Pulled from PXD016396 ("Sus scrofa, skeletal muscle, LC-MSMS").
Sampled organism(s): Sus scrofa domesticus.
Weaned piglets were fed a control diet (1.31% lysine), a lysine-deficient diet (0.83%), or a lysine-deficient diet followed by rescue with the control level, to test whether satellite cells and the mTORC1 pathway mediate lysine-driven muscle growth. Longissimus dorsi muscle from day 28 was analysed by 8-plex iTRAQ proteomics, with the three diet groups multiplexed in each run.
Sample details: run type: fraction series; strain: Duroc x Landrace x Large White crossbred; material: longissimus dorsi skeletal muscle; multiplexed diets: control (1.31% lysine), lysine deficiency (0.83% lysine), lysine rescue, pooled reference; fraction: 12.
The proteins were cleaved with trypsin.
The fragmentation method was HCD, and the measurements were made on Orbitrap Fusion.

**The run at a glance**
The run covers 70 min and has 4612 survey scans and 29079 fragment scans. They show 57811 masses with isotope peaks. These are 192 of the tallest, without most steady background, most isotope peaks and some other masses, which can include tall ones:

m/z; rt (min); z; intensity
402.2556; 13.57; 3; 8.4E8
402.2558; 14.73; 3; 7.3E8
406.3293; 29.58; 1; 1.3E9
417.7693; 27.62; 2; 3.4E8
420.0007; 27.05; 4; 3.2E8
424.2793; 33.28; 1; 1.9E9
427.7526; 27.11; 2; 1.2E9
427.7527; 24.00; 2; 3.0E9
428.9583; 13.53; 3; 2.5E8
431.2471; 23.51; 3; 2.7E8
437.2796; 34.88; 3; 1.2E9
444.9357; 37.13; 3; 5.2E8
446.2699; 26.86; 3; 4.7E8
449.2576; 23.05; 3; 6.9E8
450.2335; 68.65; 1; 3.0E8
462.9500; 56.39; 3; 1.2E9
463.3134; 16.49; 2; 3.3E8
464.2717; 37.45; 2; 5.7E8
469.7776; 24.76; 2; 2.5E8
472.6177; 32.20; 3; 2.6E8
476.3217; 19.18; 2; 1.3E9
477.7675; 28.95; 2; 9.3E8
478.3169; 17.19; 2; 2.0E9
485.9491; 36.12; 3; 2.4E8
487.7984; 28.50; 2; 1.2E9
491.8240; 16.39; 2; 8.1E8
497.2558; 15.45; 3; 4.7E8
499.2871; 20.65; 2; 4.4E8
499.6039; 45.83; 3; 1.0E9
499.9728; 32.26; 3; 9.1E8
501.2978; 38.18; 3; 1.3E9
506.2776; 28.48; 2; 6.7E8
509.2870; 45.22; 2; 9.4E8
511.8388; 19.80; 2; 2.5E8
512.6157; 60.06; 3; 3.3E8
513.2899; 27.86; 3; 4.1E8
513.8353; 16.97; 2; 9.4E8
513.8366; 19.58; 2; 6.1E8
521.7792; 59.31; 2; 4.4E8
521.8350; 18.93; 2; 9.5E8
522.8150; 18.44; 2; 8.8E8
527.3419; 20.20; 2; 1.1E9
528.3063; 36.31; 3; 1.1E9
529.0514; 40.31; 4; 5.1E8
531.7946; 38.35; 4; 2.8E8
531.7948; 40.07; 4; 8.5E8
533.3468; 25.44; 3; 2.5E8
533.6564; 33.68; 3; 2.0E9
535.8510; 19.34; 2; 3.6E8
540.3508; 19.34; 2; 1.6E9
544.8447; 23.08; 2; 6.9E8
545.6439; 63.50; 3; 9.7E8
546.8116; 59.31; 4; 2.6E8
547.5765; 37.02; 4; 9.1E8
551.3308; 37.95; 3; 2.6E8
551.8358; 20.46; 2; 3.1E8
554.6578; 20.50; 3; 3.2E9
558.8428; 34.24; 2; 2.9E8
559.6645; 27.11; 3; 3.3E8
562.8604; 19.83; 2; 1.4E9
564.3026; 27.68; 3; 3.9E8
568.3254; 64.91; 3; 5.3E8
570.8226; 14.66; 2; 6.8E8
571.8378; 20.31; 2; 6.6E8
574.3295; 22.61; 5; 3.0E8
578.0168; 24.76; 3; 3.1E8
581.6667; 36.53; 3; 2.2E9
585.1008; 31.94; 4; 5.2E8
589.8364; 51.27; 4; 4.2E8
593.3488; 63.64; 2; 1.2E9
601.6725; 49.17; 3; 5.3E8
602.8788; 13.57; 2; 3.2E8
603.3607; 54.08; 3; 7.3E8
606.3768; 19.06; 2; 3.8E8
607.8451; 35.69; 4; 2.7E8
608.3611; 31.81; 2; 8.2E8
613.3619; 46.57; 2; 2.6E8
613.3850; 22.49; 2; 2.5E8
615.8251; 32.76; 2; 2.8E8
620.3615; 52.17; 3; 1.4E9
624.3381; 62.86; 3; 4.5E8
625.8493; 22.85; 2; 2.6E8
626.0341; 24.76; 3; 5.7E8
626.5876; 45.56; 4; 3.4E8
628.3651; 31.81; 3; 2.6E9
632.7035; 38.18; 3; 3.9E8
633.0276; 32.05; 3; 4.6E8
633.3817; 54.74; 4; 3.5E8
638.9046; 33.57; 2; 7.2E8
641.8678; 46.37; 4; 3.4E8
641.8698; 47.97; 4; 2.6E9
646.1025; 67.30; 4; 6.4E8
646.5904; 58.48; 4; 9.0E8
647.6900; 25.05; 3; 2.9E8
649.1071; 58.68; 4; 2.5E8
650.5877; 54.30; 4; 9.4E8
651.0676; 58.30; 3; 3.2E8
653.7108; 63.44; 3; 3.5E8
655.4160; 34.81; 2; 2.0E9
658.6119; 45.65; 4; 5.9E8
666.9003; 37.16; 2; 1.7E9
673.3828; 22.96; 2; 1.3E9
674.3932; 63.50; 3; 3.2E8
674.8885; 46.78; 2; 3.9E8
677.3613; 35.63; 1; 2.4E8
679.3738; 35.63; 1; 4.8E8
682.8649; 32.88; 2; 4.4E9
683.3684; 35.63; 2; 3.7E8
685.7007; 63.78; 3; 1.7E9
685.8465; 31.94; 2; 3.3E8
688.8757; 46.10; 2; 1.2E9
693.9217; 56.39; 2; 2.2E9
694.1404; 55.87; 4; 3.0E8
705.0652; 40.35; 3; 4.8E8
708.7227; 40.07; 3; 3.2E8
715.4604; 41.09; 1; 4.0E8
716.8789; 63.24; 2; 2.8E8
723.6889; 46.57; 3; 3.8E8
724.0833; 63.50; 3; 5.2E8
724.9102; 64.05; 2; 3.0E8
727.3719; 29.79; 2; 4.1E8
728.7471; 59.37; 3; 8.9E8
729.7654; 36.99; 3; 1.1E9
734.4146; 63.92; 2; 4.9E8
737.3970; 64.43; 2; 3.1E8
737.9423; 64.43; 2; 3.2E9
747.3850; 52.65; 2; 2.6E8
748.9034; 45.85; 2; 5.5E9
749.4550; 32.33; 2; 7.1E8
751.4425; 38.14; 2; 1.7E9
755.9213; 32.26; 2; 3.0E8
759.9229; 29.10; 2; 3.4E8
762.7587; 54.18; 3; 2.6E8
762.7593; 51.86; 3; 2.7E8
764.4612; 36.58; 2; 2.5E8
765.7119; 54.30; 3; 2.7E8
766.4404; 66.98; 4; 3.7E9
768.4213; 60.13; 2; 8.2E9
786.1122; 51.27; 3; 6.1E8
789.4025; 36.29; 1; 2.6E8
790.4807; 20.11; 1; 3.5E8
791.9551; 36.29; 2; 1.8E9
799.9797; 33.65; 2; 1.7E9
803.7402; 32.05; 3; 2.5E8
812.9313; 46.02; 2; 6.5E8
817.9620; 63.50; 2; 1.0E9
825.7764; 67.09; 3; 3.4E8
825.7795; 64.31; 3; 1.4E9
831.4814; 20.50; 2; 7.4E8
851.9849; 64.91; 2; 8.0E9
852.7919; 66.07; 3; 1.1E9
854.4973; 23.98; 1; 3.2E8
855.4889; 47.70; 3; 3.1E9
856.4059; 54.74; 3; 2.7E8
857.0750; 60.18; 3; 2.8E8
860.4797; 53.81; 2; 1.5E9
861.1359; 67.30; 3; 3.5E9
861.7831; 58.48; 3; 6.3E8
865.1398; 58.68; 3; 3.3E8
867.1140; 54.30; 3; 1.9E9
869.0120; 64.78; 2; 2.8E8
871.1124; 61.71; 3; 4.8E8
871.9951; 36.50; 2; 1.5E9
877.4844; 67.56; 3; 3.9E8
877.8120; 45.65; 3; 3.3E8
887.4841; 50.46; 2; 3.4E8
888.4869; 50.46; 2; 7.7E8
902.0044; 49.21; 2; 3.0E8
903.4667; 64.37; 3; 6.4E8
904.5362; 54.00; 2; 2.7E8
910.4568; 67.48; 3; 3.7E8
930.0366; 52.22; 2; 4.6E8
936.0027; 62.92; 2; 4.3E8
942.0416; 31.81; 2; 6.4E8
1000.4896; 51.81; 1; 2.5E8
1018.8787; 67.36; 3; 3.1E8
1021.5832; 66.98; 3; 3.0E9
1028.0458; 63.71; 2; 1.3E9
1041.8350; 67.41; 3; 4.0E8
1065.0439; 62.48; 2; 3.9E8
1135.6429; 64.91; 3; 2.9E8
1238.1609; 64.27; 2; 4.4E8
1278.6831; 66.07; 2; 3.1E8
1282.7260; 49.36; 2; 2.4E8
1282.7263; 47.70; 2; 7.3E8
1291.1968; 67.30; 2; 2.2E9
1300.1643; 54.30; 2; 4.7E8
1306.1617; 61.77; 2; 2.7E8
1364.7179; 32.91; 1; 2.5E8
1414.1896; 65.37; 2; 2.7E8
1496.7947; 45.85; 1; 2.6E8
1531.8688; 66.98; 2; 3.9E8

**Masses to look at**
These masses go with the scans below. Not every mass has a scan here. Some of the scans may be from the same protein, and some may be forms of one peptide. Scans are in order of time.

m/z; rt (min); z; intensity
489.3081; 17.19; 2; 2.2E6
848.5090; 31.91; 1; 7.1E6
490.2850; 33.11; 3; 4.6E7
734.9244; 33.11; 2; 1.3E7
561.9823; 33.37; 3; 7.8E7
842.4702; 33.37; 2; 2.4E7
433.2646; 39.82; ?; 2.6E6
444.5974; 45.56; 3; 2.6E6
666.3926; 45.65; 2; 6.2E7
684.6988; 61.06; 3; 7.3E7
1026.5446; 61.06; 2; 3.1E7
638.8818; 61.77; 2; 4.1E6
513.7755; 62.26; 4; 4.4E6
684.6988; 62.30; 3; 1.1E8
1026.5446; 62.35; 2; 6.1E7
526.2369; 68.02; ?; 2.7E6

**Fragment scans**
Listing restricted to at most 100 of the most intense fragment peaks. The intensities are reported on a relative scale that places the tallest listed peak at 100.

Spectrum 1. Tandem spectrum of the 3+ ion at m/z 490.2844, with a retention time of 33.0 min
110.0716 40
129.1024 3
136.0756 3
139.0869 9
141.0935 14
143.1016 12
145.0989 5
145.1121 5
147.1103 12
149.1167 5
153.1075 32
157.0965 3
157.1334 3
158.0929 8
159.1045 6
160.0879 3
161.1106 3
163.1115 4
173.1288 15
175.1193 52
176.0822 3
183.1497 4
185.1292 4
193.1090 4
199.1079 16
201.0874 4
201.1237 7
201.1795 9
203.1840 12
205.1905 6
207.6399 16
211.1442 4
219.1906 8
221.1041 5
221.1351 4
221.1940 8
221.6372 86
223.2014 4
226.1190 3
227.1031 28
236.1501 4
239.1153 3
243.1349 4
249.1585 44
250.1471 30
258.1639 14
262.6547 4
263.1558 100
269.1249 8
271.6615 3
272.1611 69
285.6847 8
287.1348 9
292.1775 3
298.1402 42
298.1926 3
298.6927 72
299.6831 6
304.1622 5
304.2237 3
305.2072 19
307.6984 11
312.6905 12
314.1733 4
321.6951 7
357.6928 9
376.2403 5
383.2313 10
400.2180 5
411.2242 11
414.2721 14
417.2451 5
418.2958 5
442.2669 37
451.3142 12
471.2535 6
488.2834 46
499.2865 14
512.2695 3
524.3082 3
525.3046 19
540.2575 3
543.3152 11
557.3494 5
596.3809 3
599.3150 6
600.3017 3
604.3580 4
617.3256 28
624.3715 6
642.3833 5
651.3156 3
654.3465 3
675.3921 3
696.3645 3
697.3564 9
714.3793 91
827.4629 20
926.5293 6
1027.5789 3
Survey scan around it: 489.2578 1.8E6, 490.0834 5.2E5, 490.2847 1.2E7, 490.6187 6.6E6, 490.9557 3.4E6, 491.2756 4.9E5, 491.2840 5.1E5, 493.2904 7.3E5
Interpreted peaks:
ion	m/z
y1 +R	175.1193
y2 +E	304.1622
y3 +L	417.2451
y4 +A	488.2834
y5 +E	617.3256
y6 +P	714.3793
y6(2+)	357.6928
y7 +L	827.4629
y8 +V	926.5293
y9 +T	1027.5789
b1 +[iTRAQ8plex]-H	442.2669
b1(2+)	221.6372
b2 +T	543.3152
b2(2+)	272.1611
b3 +V	642.3833
b3(2+)	321.6951
y1-17	158.0929
y2-17	287.1348
y3-17	400.2180
y4-17	471.2535
y5-18	599.3150
y5-17	600.3017
y6-18	696.3645
y6-17	697.3564
b2-18	525.3046
b2-18(2+)	263.1558
b3-18	624.3715
b3-18(2+)	312.6905
a1	414.2721
internal AL-28	157.1334
internal TV-28	173.1288
internal LP-28	183.1497
internal AL	185.1292
internal PE-28	199.1079
internal EA	201.0874
internal TV	201.1237
internal LP	211.1442
internal PE	227.1031
internal LE	243.1349
internal PEA	298.1402
internal EAL	314.1733
internal LPEA	411.2242
imm H	110.0716
First choice: [iTRAQ8plex]-HTVLPEALER, high, 99%
Source protein: Alpha-1,4 glucan phosphorylase (A0A8D2C2H4)

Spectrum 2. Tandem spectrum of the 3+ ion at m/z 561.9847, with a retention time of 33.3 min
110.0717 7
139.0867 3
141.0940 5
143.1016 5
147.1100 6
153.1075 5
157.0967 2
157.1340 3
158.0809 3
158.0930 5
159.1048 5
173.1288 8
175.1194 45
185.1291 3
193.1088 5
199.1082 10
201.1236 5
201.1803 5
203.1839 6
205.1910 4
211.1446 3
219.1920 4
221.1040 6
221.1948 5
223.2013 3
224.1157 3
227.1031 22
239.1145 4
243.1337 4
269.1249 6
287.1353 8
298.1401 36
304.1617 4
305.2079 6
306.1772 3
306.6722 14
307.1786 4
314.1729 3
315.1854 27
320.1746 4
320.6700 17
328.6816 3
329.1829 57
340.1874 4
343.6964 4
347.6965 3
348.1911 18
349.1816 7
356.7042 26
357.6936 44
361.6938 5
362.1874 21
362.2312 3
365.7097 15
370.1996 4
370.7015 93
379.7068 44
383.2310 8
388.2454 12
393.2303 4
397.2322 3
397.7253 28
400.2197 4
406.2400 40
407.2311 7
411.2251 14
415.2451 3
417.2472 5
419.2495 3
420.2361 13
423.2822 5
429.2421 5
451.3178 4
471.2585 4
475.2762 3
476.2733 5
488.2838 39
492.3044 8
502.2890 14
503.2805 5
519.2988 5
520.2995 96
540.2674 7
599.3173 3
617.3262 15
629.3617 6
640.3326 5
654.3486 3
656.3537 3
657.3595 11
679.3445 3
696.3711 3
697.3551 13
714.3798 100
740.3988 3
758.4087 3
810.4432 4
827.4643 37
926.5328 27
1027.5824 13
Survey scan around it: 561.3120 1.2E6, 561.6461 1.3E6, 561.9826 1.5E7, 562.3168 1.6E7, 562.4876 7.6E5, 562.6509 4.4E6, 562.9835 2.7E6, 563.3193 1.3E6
Against scan 1, the neutral mass is about 215.10 Da heavier. Recurring here: that scan's y3, y4, y5, y6, y6(2+), y7, y8 and y9. Moved by the same mass, divided by the ion's charge: scan 1's b1 to 657.3595 (b3 here), b1(2+) to 329.1829 (b3(2+) here), b2 to 758.4087 (b4 here), b2(2+) to 379.7068 (b4(2+) here), b3(2+) to 429.2421 (b5(2+) here).
Interpreted peaks:
ion	m/z
y1 +R	175.1194
y2 +E	304.1617
y3 +L	417.2472
y4 +A	488.2838
y5 +E	617.3262
y6 +P	714.3798
y6(2+)	357.6936
y7 +L	827.4643
y8 +V	926.5328
y9 +T	1027.5824
b2 +[iTRAQ8plex]-TN	520.2995
b3 +H	657.3595
b3(2+)	329.1829
b4 +T	758.4087
b4(2+)	379.7068
b5(2+) +V	429.2421
y1-17	158.0930
y2-17	287.1353
y3-17	400.2197
y4-17	471.2585
y5-18	599.3173
y6-18	696.3711
y6-17	697.3551
y6-17(2+)	349.1816
y7-17	810.4432
b2-18	502.2890
b2-17	503.2805
b3-17	640.3326
b3-17(2+)	320.6700
b4-18	740.3988
b4-18(2+)	370.7015
b5-18(2+)	420.2361
a2	492.3044
a3	629.3617
internal AL-28	157.1340
internal TV-28	173.1288
internal AL	185.1291
internal PE-28	199.1082
internal TV	201.1236
internal LP	211.1446
internal HT-18	221.1040
internal PE	227.1031
internal HT	239.1145
internal LE	243.1337
internal PEA	298.1401
internal EAL	314.1729
internal LPE	340.1874
internal LPEA	411.2251
internal PEALE	540.2674
imm H	110.0717
First choice: [iTRAQ8plex]-TNHTVLPEALER, high, 99%
Source protein: Alpha-1,4 glucan phosphorylase (A0A8D2C2H4)

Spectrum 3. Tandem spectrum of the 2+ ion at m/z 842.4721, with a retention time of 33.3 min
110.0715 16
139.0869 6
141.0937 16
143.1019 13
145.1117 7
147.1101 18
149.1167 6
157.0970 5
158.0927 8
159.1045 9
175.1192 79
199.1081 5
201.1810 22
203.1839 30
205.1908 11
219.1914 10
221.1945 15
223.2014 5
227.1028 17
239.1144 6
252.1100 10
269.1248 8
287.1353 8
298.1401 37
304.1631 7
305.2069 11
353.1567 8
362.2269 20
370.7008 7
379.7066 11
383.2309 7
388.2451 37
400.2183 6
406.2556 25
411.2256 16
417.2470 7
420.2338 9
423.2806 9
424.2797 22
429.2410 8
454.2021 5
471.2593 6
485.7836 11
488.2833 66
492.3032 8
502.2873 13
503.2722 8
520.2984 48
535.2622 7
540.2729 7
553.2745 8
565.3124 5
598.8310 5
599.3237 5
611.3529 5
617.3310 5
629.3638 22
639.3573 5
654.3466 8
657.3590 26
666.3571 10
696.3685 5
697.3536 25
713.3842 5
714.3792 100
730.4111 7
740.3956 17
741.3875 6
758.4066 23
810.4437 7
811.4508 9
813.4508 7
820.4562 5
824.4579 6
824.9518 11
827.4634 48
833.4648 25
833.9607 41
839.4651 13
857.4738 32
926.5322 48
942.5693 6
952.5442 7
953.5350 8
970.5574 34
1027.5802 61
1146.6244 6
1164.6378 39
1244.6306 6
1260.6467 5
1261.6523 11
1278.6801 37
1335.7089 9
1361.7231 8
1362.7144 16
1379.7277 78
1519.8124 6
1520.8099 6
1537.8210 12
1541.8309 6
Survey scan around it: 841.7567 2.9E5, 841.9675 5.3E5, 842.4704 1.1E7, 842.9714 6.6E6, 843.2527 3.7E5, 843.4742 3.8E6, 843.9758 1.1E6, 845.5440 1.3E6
Same neutral mass as scan 2, at another charge and at about the same time. Recurring here: that scan's y2, y3, y4, y5, y6, y7, y8 and y9.
Interpreted peaks:
ion	m/z
y1 +R	175.1192
y2 +E	304.1631
y3 +L	417.2470
y4 +A	488.2833
y5 +E	617.3310
y6 +P	714.3792
y7 +L	827.4634
y8 +V	926.5322
y9 +T	1027.5802
y10 +H	1164.6378
y11 +N	1278.6801
b1 +[iTRAQ8plex]-T	406.2556
b2 +N	520.2984
b3 +H	657.3590
b4 +T	758.4066
b5 +V	857.4738
b6 +L	970.5574
b6(2+)	485.7836
b8(2+) +PE	598.8310
y1-17	158.0927
y2-17	287.1353
y3-17	400.2183
y4-17	471.2593
y5-18	599.3237
y6-18	696.3685
y6-17	697.3536
y7-17	810.4437
y10-18	1146.6244
y11-18	1260.6467
y11-17	1261.6523
b2-18	502.2873
b2-17	503.2722
b3-18	639.3573
b4-18	740.3956
b4-17	741.3875
b5-18	839.4651
b6-18	952.5442
b6-17	953.5350
a2	492.3032
a3	629.3638
a4	730.4111
a6	942.5693
precursor-18(2+)	833.4648
precursor-17(2+)	833.9607
internal PE-28	199.1081
internal PE	227.1028
internal HT	239.1144
internal NH	252.1100
internal PEA	298.1401
internal NHT	353.1567
internal LPEA	411.2256
imm H	110.0715
First choice: [iTRAQ8plex]-TNHTVLPEALER, high, 99%
Source protein: Alpha-1,4 glucan phosphorylase (A0A8D2C2H4)

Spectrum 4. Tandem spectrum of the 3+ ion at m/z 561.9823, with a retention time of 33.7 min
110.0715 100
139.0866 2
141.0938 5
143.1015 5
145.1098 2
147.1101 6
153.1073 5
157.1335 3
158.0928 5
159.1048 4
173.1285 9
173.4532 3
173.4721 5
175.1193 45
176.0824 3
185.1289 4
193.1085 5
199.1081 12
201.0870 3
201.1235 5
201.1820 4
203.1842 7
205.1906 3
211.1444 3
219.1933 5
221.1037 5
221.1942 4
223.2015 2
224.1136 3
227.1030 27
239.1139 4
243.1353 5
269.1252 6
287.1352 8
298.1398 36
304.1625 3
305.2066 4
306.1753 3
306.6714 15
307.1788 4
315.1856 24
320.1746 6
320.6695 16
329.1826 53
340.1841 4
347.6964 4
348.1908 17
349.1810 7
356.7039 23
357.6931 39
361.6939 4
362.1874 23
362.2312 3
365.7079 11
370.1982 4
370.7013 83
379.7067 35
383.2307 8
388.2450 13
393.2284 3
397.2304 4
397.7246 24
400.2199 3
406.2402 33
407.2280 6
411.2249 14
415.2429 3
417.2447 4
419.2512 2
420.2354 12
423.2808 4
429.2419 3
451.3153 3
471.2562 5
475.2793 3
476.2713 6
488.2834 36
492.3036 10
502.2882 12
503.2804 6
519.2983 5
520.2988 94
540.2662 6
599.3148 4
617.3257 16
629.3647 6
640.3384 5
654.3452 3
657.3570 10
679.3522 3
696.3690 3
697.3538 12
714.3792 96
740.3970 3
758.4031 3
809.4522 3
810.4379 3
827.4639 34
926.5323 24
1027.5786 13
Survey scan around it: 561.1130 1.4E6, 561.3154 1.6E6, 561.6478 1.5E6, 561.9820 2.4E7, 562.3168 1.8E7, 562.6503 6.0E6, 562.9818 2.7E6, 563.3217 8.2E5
The same neutral mass as scan 3, at another charge and at about the same time. Recurring here: that scan's y2, y3, y4, y5, y6, y7, y8 and y9.
Interpreted peaks:
ion	m/z
y1 +R	175.1193
y2 +E	304.1625
y3 +L	417.2447
y4 +A	488.2834
y5 +E	617.3257
y6 +P	714.3792
y6(2+)	357.6931
y7 +L	827.4639
y8 +V	926.5323
y9 +T	1027.5786
b2 +[iTRAQ8plex]-TN	520.2988
b3 +H	657.3570
b3(2+)	329.1826
b4 +T	758.4031
b4(2+)	379.7067
b5(2+) +V	429.2419
y1-17	158.0928
y2-17	287.1352
y3-17	400.2199
y4-17	471.2562
y5-18	599.3148
y6-18	696.3690
y6-17	697.3538
y6-17(2+)	349.1810
y7-18	809.4522
y7-17	810.4379
b2-18	502.2882
b2-17	503.2804
b3-17	640.3384
b3-18(2+)	320.1746
b3-17(2+)	320.6695
b4-18	740.3970
b4-18(2+)	370.7013
b5-18(2+)	420.2354
a2	492.3036
a3	629.3647
internal AL-28	157.1335
internal TV-28	173.1285
internal AL	185.1289
internal PE-28	199.1081
internal EA	201.0870
internal TV	201.1235
internal LP	211.1444
internal HT-18	221.1037
internal PE	227.1030
internal HT	239.1139
internal LE	243.1353
internal PEA	298.1398
internal LPE	340.1841
internal LPEA	411.2249
internal PEALE	540.2662
imm H	110.0715
First choice: [iTRAQ8plex]-TNHTVLPEALER, high, 99%
Source protein: Alpha-1,4 glucan phosphorylase (A0A8D2C2H4)

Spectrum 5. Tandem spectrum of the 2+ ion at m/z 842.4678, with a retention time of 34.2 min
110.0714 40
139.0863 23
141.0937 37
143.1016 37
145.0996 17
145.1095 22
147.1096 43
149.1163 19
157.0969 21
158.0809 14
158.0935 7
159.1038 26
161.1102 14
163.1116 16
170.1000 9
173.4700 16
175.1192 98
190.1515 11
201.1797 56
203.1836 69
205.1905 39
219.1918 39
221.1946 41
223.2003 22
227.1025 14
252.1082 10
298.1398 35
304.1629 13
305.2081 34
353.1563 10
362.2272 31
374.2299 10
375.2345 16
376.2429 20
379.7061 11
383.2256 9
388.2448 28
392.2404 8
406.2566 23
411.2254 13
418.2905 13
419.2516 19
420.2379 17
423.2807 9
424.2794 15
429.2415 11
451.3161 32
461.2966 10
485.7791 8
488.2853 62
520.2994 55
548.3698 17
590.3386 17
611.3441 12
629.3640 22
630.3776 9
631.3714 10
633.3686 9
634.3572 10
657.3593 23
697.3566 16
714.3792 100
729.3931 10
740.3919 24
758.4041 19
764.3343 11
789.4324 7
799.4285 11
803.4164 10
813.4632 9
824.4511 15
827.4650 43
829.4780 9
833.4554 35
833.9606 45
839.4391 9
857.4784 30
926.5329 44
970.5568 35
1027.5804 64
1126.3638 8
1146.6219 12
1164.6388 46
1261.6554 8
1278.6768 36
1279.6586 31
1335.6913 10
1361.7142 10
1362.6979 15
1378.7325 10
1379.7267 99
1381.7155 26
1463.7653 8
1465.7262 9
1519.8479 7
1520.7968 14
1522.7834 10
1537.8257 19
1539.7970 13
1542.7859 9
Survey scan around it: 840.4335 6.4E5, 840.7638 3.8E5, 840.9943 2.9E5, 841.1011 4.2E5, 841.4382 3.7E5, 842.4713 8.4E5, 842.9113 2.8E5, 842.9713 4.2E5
Same neutral mass as scan 4, in a different charge state and at about the same time. Shared peaks include scan 4's b4, y1, y2, y4, y6, y7, y8 and y9.
Interpreted peaks:
ion	m/z
y1 +R	175.1192
y2 +E	304.1629
y4 +AL	488.2853
y6 +PE	714.3792
y7 +L	827.4650
y8 +V	926.5329
y9 +T	1027.5804
y10 +H	1164.6388
y11 +N	1278.6768
b1 +[iTRAQ8plex]-T	406.2566
b2 +N	520.2994
b3 +H	657.3593
b4 +T	758.4041
b5 +V	857.4784
b6 +L	970.5568
b6(2+)	485.7791
b9(2+) +PEA	634.3572
y1-17	158.0935
y6-17	697.3566
y10-18	1146.6219
y11-17	1261.6554
b4-18	740.3919
a3	629.3640
precursor-18(2+)	833.4554
precursor-17(2+)	833.9606
internal PEA	298.1398
internal NHT	353.1563
internal LPEA	411.2254
imm H	110.0714
First choice: [iTRAQ8plex]-TNHTVLPEALER, high, 99%
Source protein: Alpha-1,4 glucan phosphorylase (A0A8D2C2H4)

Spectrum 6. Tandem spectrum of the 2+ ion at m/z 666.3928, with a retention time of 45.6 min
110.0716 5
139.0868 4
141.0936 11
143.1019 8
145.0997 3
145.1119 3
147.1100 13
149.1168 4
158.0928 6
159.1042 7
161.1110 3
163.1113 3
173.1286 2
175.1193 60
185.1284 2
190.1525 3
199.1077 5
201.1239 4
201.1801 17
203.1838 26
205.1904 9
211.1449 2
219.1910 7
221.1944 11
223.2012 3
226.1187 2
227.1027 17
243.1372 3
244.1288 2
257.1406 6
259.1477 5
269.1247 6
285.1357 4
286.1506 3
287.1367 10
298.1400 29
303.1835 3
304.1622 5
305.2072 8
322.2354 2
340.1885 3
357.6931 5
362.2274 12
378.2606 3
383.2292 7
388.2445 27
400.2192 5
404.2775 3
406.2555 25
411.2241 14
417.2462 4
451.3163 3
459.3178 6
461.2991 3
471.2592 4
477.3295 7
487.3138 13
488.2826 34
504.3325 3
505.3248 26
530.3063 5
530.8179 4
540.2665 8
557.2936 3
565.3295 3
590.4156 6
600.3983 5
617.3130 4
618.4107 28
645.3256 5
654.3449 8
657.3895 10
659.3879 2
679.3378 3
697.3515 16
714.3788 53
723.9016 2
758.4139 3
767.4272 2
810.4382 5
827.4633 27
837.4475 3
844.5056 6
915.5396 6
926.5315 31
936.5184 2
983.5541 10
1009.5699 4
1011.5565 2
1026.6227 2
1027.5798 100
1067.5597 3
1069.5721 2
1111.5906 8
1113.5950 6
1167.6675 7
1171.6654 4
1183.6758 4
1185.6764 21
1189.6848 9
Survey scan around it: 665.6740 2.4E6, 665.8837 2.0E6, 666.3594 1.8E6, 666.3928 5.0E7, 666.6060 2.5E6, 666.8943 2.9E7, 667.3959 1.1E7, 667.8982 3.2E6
Compared with scan 1, the neutral mass is about 137.06 Da lighter. The peaks in common include scan 1's y1, y2, y3, y4, y6, y6(2+), y7 and y8. Shifted by that mass: scan 1's b2 to 406.2555 (b1 here), b3 to 505.3248 (b2 here).
Interpreted peaks:
ion	m/z
y1 +R	175.1193
y2 +E	304.1622
y3 +L	417.2462
y4 +A	488.2826
y6 +PE	714.3788
y6(2+)	357.6931
y7 +L	827.4633
y8 +V	926.5315
b1 +[iTRAQ8plex]-T	406.2555
b2 +V	505.3248
b3 +L	618.4107
b5 +PE	844.5056
b6 +A	915.5396
y1-17	158.0928
y2-18	286.1506
y2-17	287.1367
y3-17	400.2192
y4-17	471.2592
y6-17	697.3515
y7-17	810.4382
b2-18	487.3138
b3-18	600.3983
a1	378.2606
a2	477.3295
a3	590.4156
precursor-18(2+)	657.3895
internal AL	185.1284
internal PE-28	199.1077
internal LP	211.1449
internal PE	227.1027
internal PEA	298.1400
internal LPE	340.1885
internal LPEA	411.2241
internal PEALE	540.2665
First choice: [iTRAQ8plex]-TVLPEALER, high, 99%
Source protein: Alpha-1,4 glucan phosphorylase (A0A8D2C2H4)

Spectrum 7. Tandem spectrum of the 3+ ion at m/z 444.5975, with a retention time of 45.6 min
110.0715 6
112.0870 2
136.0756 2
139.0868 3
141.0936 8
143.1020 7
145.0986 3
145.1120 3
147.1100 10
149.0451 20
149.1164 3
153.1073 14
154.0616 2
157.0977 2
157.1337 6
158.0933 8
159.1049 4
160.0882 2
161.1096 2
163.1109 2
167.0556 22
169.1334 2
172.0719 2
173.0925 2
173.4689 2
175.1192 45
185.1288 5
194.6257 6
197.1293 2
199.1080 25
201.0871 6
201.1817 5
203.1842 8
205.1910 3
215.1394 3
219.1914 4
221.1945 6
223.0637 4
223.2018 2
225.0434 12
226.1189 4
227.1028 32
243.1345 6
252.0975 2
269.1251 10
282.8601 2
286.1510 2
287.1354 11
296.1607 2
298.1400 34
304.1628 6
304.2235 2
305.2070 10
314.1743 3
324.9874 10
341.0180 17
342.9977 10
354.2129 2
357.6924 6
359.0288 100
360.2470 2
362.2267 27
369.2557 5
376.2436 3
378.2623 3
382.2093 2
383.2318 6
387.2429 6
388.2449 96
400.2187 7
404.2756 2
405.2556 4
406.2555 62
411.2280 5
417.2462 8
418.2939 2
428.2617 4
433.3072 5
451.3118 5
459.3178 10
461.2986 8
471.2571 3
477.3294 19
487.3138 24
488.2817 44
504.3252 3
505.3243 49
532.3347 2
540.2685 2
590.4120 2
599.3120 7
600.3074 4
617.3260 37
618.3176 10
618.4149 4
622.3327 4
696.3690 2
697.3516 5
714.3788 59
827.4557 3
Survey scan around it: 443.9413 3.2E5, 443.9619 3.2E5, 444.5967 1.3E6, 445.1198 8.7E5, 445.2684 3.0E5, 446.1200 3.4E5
Same neutral mass as scan 6, in a different charge state and at about the same time. Shared peaks include scan 6's b3, y1, y2, y3, y4, y6, y6(2+) and y7.
Interpreted peaks:
ion	m/z
y1 +R	175.1192
y2 +E	304.1628
y3 +L	417.2462
y4 +A	488.2817
y5 +E	617.3260
y6 +P	714.3788
y6(2+)	357.6924
y7 +L	827.4557
b1 +[iTRAQ8plex]-T	406.2555
b2 +V	505.3243
b3 +L	618.4149
y1-17	158.0933
y2-18	286.1510
y2-17	287.1354
y3-17	400.2187
y4-17	471.2571
y5-18	599.3120
y5-17	600.3074
y6-18	696.3690
y6-17	697.3516
b2-18	487.3138
a1	378.2623
a2	477.3294
a3	590.4120
internal EAL-18	296.1607
internal PEA	298.1400
internal EAL	314.1743
internal PEALE	540.2685
imm R-17	112.0870
First choice: [iTRAQ8plex]-TVLPEALER, high, 99%
Source protein: Alpha-1,4 glucan phosphorylase (A0A8D2C2H4)

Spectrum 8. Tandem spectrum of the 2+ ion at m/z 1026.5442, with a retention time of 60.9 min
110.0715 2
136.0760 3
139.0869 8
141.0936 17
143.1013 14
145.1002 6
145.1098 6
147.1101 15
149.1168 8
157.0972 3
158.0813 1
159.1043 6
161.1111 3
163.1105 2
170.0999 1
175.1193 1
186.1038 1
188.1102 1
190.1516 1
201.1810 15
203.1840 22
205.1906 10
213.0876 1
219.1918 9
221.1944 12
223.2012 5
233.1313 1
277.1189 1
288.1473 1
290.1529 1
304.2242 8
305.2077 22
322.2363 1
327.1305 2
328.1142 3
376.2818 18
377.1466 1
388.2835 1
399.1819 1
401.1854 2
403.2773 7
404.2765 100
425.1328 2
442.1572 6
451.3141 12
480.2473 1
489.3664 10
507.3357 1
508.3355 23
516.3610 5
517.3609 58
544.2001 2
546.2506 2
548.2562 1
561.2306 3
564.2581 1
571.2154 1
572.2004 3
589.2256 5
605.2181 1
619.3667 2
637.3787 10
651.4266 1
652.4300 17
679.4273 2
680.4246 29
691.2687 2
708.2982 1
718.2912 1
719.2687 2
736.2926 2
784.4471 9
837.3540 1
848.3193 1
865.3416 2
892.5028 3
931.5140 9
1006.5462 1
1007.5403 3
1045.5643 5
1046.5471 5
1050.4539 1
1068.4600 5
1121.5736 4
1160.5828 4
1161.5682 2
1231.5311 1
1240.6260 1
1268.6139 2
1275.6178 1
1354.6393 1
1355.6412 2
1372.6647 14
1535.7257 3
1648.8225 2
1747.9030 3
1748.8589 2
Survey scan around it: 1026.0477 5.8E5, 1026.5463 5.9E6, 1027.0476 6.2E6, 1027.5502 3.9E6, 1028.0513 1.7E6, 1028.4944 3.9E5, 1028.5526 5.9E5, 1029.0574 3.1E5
Interpreted peaks:
ion	m/z
y1 +K[iTRAQ8plex]	451.3141
y2 +G	508.3355
y3 +E	637.3787
y4 +F	784.4471
y5 +F	931.5140
y6 +N	1045.5643
y7 +D	1160.5828
y8 +N[Deamidated]	1275.6178
y9 +P	1372.6647
y10 +Y	1535.7257
y11 +L	1648.8225
b1 +[iTRAQ8plex]-V	404.2765
b2 +L	517.3609
b3 +Y	680.4246
b5 +PN[Deamidated]	892.5028
b6 +D	1007.5403
b7 +N	1121.5736
y3-18	619.3667
y9-18	1354.6393
y9-17	1355.6412
a1	376.2818
a2	489.3664
a3	652.4300
internal PN[Deamidated]	213.0876
internal FE	277.1189
internal PN[Deamidated]D	328.1142
internal DNF	377.1466
internal PN[Deamidated]DN	442.1572
internal PN[Deamidated]DNF	589.2256
internal PN[Deamidated]DNFF	736.2926
imm Y	136.0760
First choice: [iTRAQ8plex]-VLYPN[Deamidated]DNFFEGK[iTRAQ8plex], low, 55% / [iTRAQ8plex]-VLYPNDN[Deamidated]FFEGK[iTRAQ8plex], low, 45%
Positional isomers that this scan does not fully resolve.
Source protein: Alpha-1,4 glucan phosphorylase (A0A8D2C2H4)

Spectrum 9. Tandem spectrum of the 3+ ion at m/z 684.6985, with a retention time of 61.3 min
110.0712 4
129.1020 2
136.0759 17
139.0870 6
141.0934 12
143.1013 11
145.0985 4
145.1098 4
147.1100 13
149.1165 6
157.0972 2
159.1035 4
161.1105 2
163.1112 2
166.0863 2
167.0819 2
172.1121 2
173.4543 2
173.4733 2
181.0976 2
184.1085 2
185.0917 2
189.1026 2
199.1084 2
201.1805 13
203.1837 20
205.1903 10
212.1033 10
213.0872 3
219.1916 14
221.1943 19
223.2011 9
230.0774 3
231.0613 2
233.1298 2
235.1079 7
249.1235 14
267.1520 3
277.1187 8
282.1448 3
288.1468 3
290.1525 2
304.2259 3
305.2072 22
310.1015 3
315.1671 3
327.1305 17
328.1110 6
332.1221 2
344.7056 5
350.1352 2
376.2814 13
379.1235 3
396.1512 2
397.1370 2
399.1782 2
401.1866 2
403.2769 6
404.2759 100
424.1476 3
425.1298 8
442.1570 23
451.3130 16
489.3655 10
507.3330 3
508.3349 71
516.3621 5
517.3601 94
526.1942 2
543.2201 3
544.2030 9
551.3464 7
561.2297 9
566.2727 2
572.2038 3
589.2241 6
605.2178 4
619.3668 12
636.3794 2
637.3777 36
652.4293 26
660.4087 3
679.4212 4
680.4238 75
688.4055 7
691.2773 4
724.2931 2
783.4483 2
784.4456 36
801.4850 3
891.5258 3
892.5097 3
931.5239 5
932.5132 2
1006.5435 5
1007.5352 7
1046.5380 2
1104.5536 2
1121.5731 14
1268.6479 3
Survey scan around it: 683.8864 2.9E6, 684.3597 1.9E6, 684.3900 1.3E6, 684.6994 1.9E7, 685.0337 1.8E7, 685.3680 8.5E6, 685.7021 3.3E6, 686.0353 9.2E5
Interpreted peaks:
ion	m/z
y1 +K[iTRAQ8plex]	451.3130
y2 +G	508.3349
y3 +E	637.3777
y4 +F	784.4456
y5 +F	931.5239
y6 +N[Deamidated]	1046.5380
b1 +[iTRAQ8plex]-V	404.2759
b2 +L	517.3601
b3 +Y	680.4238
b5 +PN	891.5258
b6 +D	1006.5435
b7 +N[Deamidated]	1121.5731
b8 +F	1268.6479
y3-18	619.3668
b7-17	1104.5536
a1	376.2814
a2	489.3655
a3	652.4293
internal PN-28	184.1085
internal PN	212.1033
internal ND	230.0774
internal DN[Deamidated]	231.0613
internal FE-28	249.1235
internal FE	277.1187
internal PND	327.1305
internal PNDN[Deamidated]	442.1570
internal PNDN[Deamidated]F	589.2241
imm Y	136.0759
First choice: [iTRAQ8plex]-VLYPNDN[Deamidated]FFEGK[iTRAQ8plex], fairly high, 95% / [iTRAQ8plex]-VLYPN[Deamidated]DNFFEGK[iTRAQ8plex], very low, 5%
Positional isomers that this scan does not fully resolve.
Source protein: Alpha-1,4 glucan phosphorylase (A0A8D2C2H4)

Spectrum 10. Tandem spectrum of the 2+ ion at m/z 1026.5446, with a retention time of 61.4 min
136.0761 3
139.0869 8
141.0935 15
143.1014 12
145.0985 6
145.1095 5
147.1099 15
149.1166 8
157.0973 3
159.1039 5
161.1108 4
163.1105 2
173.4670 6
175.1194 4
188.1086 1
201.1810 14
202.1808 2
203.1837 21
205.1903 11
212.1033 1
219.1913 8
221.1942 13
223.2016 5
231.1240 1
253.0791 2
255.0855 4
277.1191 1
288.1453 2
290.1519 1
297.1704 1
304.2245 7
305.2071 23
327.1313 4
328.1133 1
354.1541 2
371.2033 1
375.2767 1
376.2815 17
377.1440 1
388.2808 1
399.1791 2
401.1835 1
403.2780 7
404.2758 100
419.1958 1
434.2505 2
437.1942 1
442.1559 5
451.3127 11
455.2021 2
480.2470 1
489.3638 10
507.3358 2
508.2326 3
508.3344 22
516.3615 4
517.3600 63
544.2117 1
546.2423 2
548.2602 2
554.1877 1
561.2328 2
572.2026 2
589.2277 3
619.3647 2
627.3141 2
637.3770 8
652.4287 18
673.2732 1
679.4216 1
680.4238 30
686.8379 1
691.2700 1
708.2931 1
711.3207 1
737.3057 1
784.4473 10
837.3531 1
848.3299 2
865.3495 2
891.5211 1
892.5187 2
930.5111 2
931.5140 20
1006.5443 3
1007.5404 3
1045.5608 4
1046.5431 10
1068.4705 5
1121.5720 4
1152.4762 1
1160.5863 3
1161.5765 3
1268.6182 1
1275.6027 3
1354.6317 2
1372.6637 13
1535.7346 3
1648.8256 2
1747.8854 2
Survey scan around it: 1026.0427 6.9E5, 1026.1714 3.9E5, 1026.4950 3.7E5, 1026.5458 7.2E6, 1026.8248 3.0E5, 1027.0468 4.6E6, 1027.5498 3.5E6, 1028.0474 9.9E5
The same neutral mass as scan 9, in a different charge state and at about the same time. The peaks in common include scan 9's b6, b7, y1, y2, y3, y4, y5 and y6.
Interpreted peaks:
ion	m/z
y1 +K[iTRAQ8plex]	451.3127
y2 +G	508.3344
y3 +E	637.3770
y4 +F	784.4473
y5 +F	931.5140
y6 +N[Deamidated]	1046.5431
y7 +D	1161.5765
y8 +N	1275.6027
y9 +P	1372.6637
y9(2+)	686.8379
y10 +Y	1535.7346
y11 +L	1648.8256
b1 +[iTRAQ8plex]-V	404.2758
b2 +L	517.3600
b3 +Y	680.4238
b5 +PN	891.5211
b6 +D	1006.5443
b7 +N[Deamidated]	1121.5720
b8 +F	1268.6182
y3-18	619.3647
y9-18	1354.6317
a1	376.2815
a2	489.3638
a3	652.4287
internal PN	212.1033
internal FE	277.1191
internal PNDN[Deamidated]	442.1559
imm Y	136.0761
b6 isotope	1007.5404
First choice: [iTRAQ8plex]-VLYPNDN[Deamidated]FFEGK[iTRAQ8plex], fairly high, 95%
Source protein: Alpha-1,4 glucan phosphorylase (A0A8D2C2H4)

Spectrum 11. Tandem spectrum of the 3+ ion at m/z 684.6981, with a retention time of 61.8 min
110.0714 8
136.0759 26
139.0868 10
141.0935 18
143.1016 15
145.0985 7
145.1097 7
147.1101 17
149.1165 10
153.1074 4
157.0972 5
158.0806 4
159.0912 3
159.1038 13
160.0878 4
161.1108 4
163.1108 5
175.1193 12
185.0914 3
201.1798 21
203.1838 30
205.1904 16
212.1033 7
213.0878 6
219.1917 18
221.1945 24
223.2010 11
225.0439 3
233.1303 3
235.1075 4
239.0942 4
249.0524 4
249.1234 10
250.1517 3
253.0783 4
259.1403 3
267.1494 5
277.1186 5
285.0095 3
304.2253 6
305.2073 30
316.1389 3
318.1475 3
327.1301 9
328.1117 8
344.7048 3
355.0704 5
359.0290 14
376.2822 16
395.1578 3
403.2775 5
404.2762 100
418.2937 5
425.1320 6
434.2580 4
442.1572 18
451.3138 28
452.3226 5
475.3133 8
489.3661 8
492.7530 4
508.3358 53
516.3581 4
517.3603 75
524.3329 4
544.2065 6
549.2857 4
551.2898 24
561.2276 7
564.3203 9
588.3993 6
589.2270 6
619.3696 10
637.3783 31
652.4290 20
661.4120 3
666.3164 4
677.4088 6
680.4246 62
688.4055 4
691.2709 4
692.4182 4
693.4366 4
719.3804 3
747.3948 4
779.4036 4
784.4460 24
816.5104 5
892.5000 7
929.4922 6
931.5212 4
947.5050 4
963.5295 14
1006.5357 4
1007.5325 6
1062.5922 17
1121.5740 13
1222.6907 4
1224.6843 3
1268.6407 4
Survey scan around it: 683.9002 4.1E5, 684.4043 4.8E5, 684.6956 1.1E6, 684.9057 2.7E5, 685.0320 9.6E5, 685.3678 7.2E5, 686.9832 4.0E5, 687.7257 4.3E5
Same precursor as scan 9 and at about the same time. A modification may sit on another residue here, which would move the fragments between the two sites. Shared peaks include that scan's b3, b7, b8, y1, y2, y3, y4 and y5.
Interpreted peaks:
ion	m/z
y1 +K[iTRAQ8plex]	451.3138
y2 +G	508.3358
y3 +E	637.3783
y4 +F	784.4460
y5 +F	931.5212
b1 +[iTRAQ8plex]-V	404.2762
b2 +L	517.3603
b3 +Y	680.4246
b5 +PN[Deamidated]	892.5000
b6 +D	1007.5325
b7 +N	1121.5740
b8 +F	1268.6407
y3-18	619.3696
a1	376.2822
a2	489.3661
a3	652.4290
internal PN[Deamidated]-28	185.0914
internal PN[Deamidated]	213.0878
internal FE-28	249.1234
internal FE	277.1186
internal PN[Deamidated]D	328.1117
internal PN[Deamidated]DN	442.1572
imm Y	136.0759
First choice: [iTRAQ8plex]-VLYPN[Deamidated]DNFFEGK[iTRAQ8plex], fairly high, 95%
Source protein: Alpha-1,4 glucan phosphorylase (A0A8D2C2H4)

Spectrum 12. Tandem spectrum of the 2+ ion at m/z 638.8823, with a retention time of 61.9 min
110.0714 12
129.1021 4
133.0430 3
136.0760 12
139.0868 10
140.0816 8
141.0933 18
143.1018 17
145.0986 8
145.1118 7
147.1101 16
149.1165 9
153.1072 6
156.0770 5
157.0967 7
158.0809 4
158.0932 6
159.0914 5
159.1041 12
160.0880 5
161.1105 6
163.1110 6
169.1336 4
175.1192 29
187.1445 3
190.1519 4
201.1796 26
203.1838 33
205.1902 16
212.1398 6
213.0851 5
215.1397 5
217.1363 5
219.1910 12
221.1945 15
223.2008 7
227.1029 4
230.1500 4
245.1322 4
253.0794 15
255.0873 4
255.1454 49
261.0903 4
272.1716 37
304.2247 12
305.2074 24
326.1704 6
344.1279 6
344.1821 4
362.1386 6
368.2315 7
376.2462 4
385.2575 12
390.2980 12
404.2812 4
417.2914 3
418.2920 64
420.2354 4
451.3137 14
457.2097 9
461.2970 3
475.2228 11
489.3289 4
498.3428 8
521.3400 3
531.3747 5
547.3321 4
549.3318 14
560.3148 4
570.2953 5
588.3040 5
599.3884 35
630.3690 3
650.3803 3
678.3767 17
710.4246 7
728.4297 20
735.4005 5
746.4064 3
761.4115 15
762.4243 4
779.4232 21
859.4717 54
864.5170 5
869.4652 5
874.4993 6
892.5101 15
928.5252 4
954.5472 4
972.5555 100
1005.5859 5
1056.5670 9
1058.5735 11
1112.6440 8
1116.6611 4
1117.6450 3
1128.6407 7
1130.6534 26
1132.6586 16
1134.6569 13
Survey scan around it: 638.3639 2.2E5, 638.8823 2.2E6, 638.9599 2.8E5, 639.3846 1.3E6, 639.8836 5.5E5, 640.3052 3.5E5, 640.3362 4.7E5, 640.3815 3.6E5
Interpreted peaks:
ion	m/z
y1 +R	175.1192
y2 +P	272.1716
y3 +L	385.2575
y4 +L	498.3428
y5 +T	599.3884
y6 +E	728.4297
y7 +M	859.4717
b1 +[iTRAQ8plex]-L	418.2920
b2 +M	549.3318
b3 +E	678.3767
b4 +T	779.4232
b5 +L	892.5101
b6 +L	1005.5859
y1-17	158.0932
y2-17	255.1454
y3-17	368.2315
y6-18	710.4246
b4-18	761.4115
b5-18	874.4993
a1	390.2980
a2	521.3400
a3	650.3803
a5	864.5170
precursor-17(2+)	630.3690
internal ETL-18	326.1704
internal MET-18	344.1279
internal ETL	344.1821
internal MET	362.1386
internal METL	475.2228
First choice: [iTRAQ8plex]-LMETLLPR, high, 99%
Source protein: Alpha-1,4 glucan phosphorylase (A0A8D2C2H4)

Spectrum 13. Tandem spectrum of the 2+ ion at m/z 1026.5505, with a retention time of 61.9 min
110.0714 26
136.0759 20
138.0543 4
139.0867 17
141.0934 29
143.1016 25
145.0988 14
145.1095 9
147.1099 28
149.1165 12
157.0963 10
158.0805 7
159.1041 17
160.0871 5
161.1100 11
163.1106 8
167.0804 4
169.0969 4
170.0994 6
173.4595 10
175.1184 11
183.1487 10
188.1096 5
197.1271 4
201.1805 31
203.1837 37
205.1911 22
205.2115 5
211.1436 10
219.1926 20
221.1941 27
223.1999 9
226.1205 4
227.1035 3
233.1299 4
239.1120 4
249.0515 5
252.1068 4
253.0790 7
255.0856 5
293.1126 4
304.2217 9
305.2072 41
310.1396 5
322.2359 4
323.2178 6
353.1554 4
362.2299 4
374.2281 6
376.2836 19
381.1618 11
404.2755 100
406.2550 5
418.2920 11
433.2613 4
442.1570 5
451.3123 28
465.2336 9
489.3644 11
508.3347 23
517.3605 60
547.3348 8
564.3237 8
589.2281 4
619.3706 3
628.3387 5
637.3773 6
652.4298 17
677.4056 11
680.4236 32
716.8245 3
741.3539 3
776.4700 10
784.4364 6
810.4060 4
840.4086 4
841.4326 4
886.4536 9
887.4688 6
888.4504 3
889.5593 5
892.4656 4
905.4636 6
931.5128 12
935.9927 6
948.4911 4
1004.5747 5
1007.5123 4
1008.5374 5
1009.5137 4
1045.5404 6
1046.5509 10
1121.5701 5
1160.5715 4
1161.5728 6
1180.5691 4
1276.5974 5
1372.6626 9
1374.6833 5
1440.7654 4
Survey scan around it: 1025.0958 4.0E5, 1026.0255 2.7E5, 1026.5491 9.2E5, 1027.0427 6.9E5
The same precursor as scan 10. A modification may sit on another residue here, which would move the fragments between the two sites. Shared peaks include scan 10's b3, b7, y1, y2, y3, y4, y5 and y9.
Interpreted peaks:
ion	m/z
y1 +K[iTRAQ8plex]	451.3123
y2 +G	508.3347
y3 +E	637.3773
y4 +F	784.4364
y5 +F	931.5128
y6 +N	1045.5404
y7 +D	1160.5715
y9 +PN[Deamidated]	1372.6626
b1 +[iTRAQ8plex]-V	404.2755
b2 +L	517.3605
b3 +Y	680.4236
b6 +PN[Deamidated]D	1007.5123
b7 +N	1121.5701
y3-18	619.3706
a1	376.2836
a2	489.3644
a3	652.4298
imm Y	136.0759
intact tag	305.2072
y7 isotope	1161.5728
First choice: [iTRAQ8plex]-VLYPN[Deamidated]DNFFEGK[iTRAQ8plex], medium, 65% / [iTRAQ8plex]-VLYPNDN[Deamidated]FFEGK[iTRAQ8plex], very low, 30%
Positional isomers that this scan does not fully resolve.
Source protein: Alpha-1,4 glucan phosphorylase (A0A8D2C2H4)

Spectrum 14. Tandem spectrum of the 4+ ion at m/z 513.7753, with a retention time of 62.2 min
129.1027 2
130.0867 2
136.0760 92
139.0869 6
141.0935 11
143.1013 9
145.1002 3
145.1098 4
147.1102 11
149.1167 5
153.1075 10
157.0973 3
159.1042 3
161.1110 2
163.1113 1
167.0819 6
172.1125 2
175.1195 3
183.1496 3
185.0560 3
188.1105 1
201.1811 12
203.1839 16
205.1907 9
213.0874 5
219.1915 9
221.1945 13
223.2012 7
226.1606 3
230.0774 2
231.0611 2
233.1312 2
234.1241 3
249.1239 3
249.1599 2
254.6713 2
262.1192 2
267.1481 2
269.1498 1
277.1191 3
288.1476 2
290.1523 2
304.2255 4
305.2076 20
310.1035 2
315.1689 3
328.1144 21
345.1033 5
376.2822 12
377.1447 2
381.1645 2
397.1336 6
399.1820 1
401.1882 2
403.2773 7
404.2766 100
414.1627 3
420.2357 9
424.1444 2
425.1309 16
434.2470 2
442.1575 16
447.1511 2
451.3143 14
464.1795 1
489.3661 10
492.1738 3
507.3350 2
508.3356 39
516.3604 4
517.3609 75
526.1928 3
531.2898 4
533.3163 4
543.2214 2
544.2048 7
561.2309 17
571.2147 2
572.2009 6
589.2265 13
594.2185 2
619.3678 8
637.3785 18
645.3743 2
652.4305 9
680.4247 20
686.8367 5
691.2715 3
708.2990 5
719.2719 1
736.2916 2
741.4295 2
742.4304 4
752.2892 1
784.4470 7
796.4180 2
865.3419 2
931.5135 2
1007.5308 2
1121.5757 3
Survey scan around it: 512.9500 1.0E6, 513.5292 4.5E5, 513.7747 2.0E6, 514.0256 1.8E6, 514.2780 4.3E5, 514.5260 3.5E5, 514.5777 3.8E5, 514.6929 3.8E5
Same neutral mass as scan 11, in a different charge state and at about the same time. Shared peaks include that scan's b3, b6, b7, y1, y2, y3, y4 and y5.
Interpreted peaks:
ion	m/z
y1 +K[iTRAQ8plex]	451.3143
y1(2+)	226.1606
y2 +G	508.3356
y2(2+)	254.6713
y3 +E	637.3785
y4 +F	784.4470
y5 +F	931.5135
y9(2+)	686.8367
b1 +[iTRAQ8plex]-V	404.2766
b2 +L	517.3609
b3 +Y	680.4247
b6 +PN[Deamidated]D	1007.5308
b7 +N	1121.5757
y3-18	619.3678
a1	376.2822
a2	489.3661
a3	652.4305
internal PN[Deamidated]	213.0874
internal DN	230.0774
internal N[Deamidated]D	231.0611
internal NF-28	234.1241
internal FE-28	249.1239
internal NF	262.1192
internal FE	277.1191
internal PN[Deamidated]D	328.1144
internal N[Deamidated]DN	345.1033
internal DNF	377.1447
internal PN[Deamidated]DN	442.1575
internal PN[Deamidated]DNFF	736.2916
imm Y	136.0760
First choice: [iTRAQ8plex]-VLYPN[Deamidated]DNFFEGK[iTRAQ8plex], fairly high, 85% / [iTRAQ8plex]-VLYPNDN[Deamidated]FFEGK[iTRAQ8plex], very low, 10%
Positional isomers that this scan does not fully resolve.
Source protein: Alpha-1,4 glucan phosphorylase (A0A8D2C2H4)

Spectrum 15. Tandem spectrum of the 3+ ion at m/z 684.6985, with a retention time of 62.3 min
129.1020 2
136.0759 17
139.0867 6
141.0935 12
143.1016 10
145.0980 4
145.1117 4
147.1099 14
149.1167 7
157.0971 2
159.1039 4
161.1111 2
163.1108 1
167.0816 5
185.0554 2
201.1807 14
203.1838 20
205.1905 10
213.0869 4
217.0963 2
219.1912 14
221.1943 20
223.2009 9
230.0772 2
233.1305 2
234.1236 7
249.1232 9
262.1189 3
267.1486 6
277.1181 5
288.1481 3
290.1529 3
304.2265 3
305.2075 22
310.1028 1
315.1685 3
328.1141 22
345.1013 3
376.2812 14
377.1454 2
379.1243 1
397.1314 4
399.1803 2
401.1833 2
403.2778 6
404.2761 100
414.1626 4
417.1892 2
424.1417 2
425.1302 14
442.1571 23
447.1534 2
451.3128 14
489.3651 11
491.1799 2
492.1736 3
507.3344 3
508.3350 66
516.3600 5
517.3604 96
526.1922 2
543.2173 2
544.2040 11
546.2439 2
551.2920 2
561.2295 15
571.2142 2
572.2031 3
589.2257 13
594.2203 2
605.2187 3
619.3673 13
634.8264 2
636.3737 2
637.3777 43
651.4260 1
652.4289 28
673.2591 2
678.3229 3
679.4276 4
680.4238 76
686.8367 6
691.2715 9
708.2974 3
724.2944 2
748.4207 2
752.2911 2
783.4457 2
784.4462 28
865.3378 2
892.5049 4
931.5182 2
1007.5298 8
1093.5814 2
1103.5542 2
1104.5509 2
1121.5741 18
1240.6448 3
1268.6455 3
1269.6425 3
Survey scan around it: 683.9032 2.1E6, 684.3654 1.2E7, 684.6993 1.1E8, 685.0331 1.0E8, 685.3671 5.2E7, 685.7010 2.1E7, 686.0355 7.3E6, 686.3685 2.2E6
Same precursor as scan 9. A modification may sit on another residue here, which would move the fragments between the two sites. Shared peaks include scan 9's b3, b7, b8, y1, y2, y3, y4 and y5.
Interpreted peaks:
ion	m/z
y1 +K[iTRAQ8plex]	451.3128
y2 +G	508.3350
y3 +E	637.3777
y4 +F	784.4462
y5 +F	931.5182
y9(2+)	686.8367
b1 +[iTRAQ8plex]-V	404.2761
b2 +L	517.3604
b3 +Y	680.4238
b5 +PN[Deamidated]	892.5049
b6 +D	1007.5298
b7 +N	1121.5741
b8 +F	1268.6455
y3-18	619.3673
y9-17(2+)	678.3229
b7-18	1103.5542
b7-17	1104.5509
a1	376.2812
a2	489.3651
a3	652.4289
a7	1093.5814
a8	1240.6448
internal PN[Deamidated]	213.0869
internal DN	230.0772
internal NF-28	234.1236
internal FE-28	249.1232
internal NF	262.1189
internal FE	277.1181
internal PN[Deamidated]D	328.1141
internal N[Deamidated]DN	345.1013
internal DNF	377.1454
internal PN[Deamidated]DN	442.1571
internal N[Deamidated]DNF	492.1736
internal PN[Deamidated]DNF	589.2257
imm Y	136.0759
b8 isotope	1269.6425
First choice: [iTRAQ8plex]-VLYPN[Deamidated]DNFFEGK[iTRAQ8plex], high, 98%
Source protein: Alpha-1,4 glucan phosphorylase (A0A8D2C2H4)

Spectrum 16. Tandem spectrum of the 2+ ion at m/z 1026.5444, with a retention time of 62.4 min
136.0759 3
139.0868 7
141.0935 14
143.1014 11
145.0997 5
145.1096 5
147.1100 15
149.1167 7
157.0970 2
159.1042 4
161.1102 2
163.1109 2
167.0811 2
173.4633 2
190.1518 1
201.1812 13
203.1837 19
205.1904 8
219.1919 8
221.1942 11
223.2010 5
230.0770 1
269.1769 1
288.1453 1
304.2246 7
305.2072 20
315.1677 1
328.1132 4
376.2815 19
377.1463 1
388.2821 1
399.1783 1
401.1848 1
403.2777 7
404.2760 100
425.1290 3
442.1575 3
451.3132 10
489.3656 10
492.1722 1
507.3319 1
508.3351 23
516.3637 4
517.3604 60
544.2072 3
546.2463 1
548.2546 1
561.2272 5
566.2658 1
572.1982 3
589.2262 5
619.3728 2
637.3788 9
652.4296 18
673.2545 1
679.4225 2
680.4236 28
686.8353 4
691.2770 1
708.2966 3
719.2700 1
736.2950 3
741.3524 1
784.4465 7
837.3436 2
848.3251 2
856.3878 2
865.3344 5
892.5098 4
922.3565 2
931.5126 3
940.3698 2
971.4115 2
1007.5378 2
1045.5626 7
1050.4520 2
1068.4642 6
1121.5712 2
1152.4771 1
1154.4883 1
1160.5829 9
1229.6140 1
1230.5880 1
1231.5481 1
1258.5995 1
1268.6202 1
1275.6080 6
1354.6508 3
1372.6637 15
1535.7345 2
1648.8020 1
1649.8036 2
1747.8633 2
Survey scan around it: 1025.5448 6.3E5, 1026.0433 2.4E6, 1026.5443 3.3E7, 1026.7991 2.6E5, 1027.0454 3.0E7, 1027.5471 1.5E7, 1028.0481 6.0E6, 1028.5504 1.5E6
The same precursor as scan 10. A modification may sit on another residue here, which would move the fragments between the two sites. Shared peaks include scan 10's y3, y4, y5, y8, y9, y9(2+), y10 and y11.
Interpreted peaks:
ion	m/z
y1 +K[iTRAQ8plex]	451.3132
y2 +G	508.3351
y3 +E	637.3788
y4 +F	784.4465
y5 +F	931.5126
y6 +N	1045.5626
y7 +D	1160.5829
y8 +N[Deamidated]	1275.6080
y9 +P	1372.6637
y9(2+)	686.8353
y10 +Y	1535.7345
y11 +L	1648.8020
b1 +[iTRAQ8plex]-V	404.2760
b2 +L	517.3604
b3 +Y	680.4236
b5 +PN[Deamidated]	892.5098
b6 +D	1007.5378
b7 +N	1121.5712
b8 +F	1268.6202
y3-18	619.3728
y8-17	1258.5995
y9-18	1354.6508
a1	376.2815
a2	489.3656
a3	652.4296
internal DN	230.0770
internal PN[Deamidated]D	328.1132
internal DNF	377.1463
internal PN[Deamidated]DN	442.1575
internal N[Deamidated]DNF	492.1722
internal PN[Deamidated]DNF	589.2262
imm Y	136.0759
y11 isotope	1649.8036
First choice: [iTRAQ8plex]-VLYPN[Deamidated]DNFFEGK[iTRAQ8plex], high, 99%
Source protein: Alpha-1,4 glucan phosphorylase (A0A8D2C2H4)

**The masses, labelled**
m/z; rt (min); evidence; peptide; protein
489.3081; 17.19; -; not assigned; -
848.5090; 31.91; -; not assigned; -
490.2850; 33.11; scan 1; [iTRAQ8plex]-HTVLPEALER; Alpha-1,4 glucan phosphorylase (A0A8D2C2H4)
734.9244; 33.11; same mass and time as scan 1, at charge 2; [iTRAQ8plex]-HTVLPEALER; Alpha-1,4 glucan phosphorylase (A0A8D2C2H4)
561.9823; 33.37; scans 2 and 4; [iTRAQ8plex]-TNHTVLPEALER; Alpha-1,4 glucan phosphorylase (A0A8D2C2H4)
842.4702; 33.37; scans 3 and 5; [iTRAQ8plex]-TNHTVLPEALER; Alpha-1,4 glucan phosphorylase (A0A8D2C2H4)
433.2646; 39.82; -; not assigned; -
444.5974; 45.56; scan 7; [iTRAQ8plex]-TVLPEALER; Alpha-1,4 glucan phosphorylase (A0A8D2C2H4)
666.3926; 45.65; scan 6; [iTRAQ8plex]-TVLPEALER; Alpha-1,4 glucan phosphorylase (A0A8D2C2H4)
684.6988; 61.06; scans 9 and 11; [iTRAQ8plex]-VLYPN[Deamidated]DNFFEGK[iTRAQ8plex]; Alpha-1,4 glucan phosphorylase (A0A8D2C2H4)
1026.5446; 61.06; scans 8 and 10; [iTRAQ8plex]-VLYPNDN[Deamidated]FFEGK[iTRAQ8plex]; Alpha-1,4 glucan phosphorylase (A0A8D2C2H4)
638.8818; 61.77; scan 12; [iTRAQ8plex]-LMETLLPR; Alpha-1,4 glucan phosphorylase (A0A8D2C2H4)
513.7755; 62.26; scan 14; [iTRAQ8plex]-VLYPN[Deamidated]DNFFEGK[iTRAQ8plex] (site uncertain); Alpha-1,4 glucan phosphorylase (A0A8D2C2H4)
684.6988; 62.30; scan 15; [iTRAQ8plex]-VLYPN[Deamidated]DNFFEGK[iTRAQ8plex]; Alpha-1,4 glucan phosphorylase (A0A8D2C2H4)
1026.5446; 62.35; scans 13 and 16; [iTRAQ8plex]-VLYPN[Deamidated]DNFFEGK[iTRAQ8plex]; Alpha-1,4 glucan phosphorylase (A0A8D2C2H4)
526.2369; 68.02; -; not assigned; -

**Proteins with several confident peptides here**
- Scans 1, 2, 3, 4, 5, 6, 7, 8, 9, 10, 11, 12, 13, 14, 15 and 16: 5 peptides of Alpha-1,4 glucan phosphorylase (A0A8D2C2H4). These scans cover residues 806-817, 903-914 and 919-926 of its 1369 residues.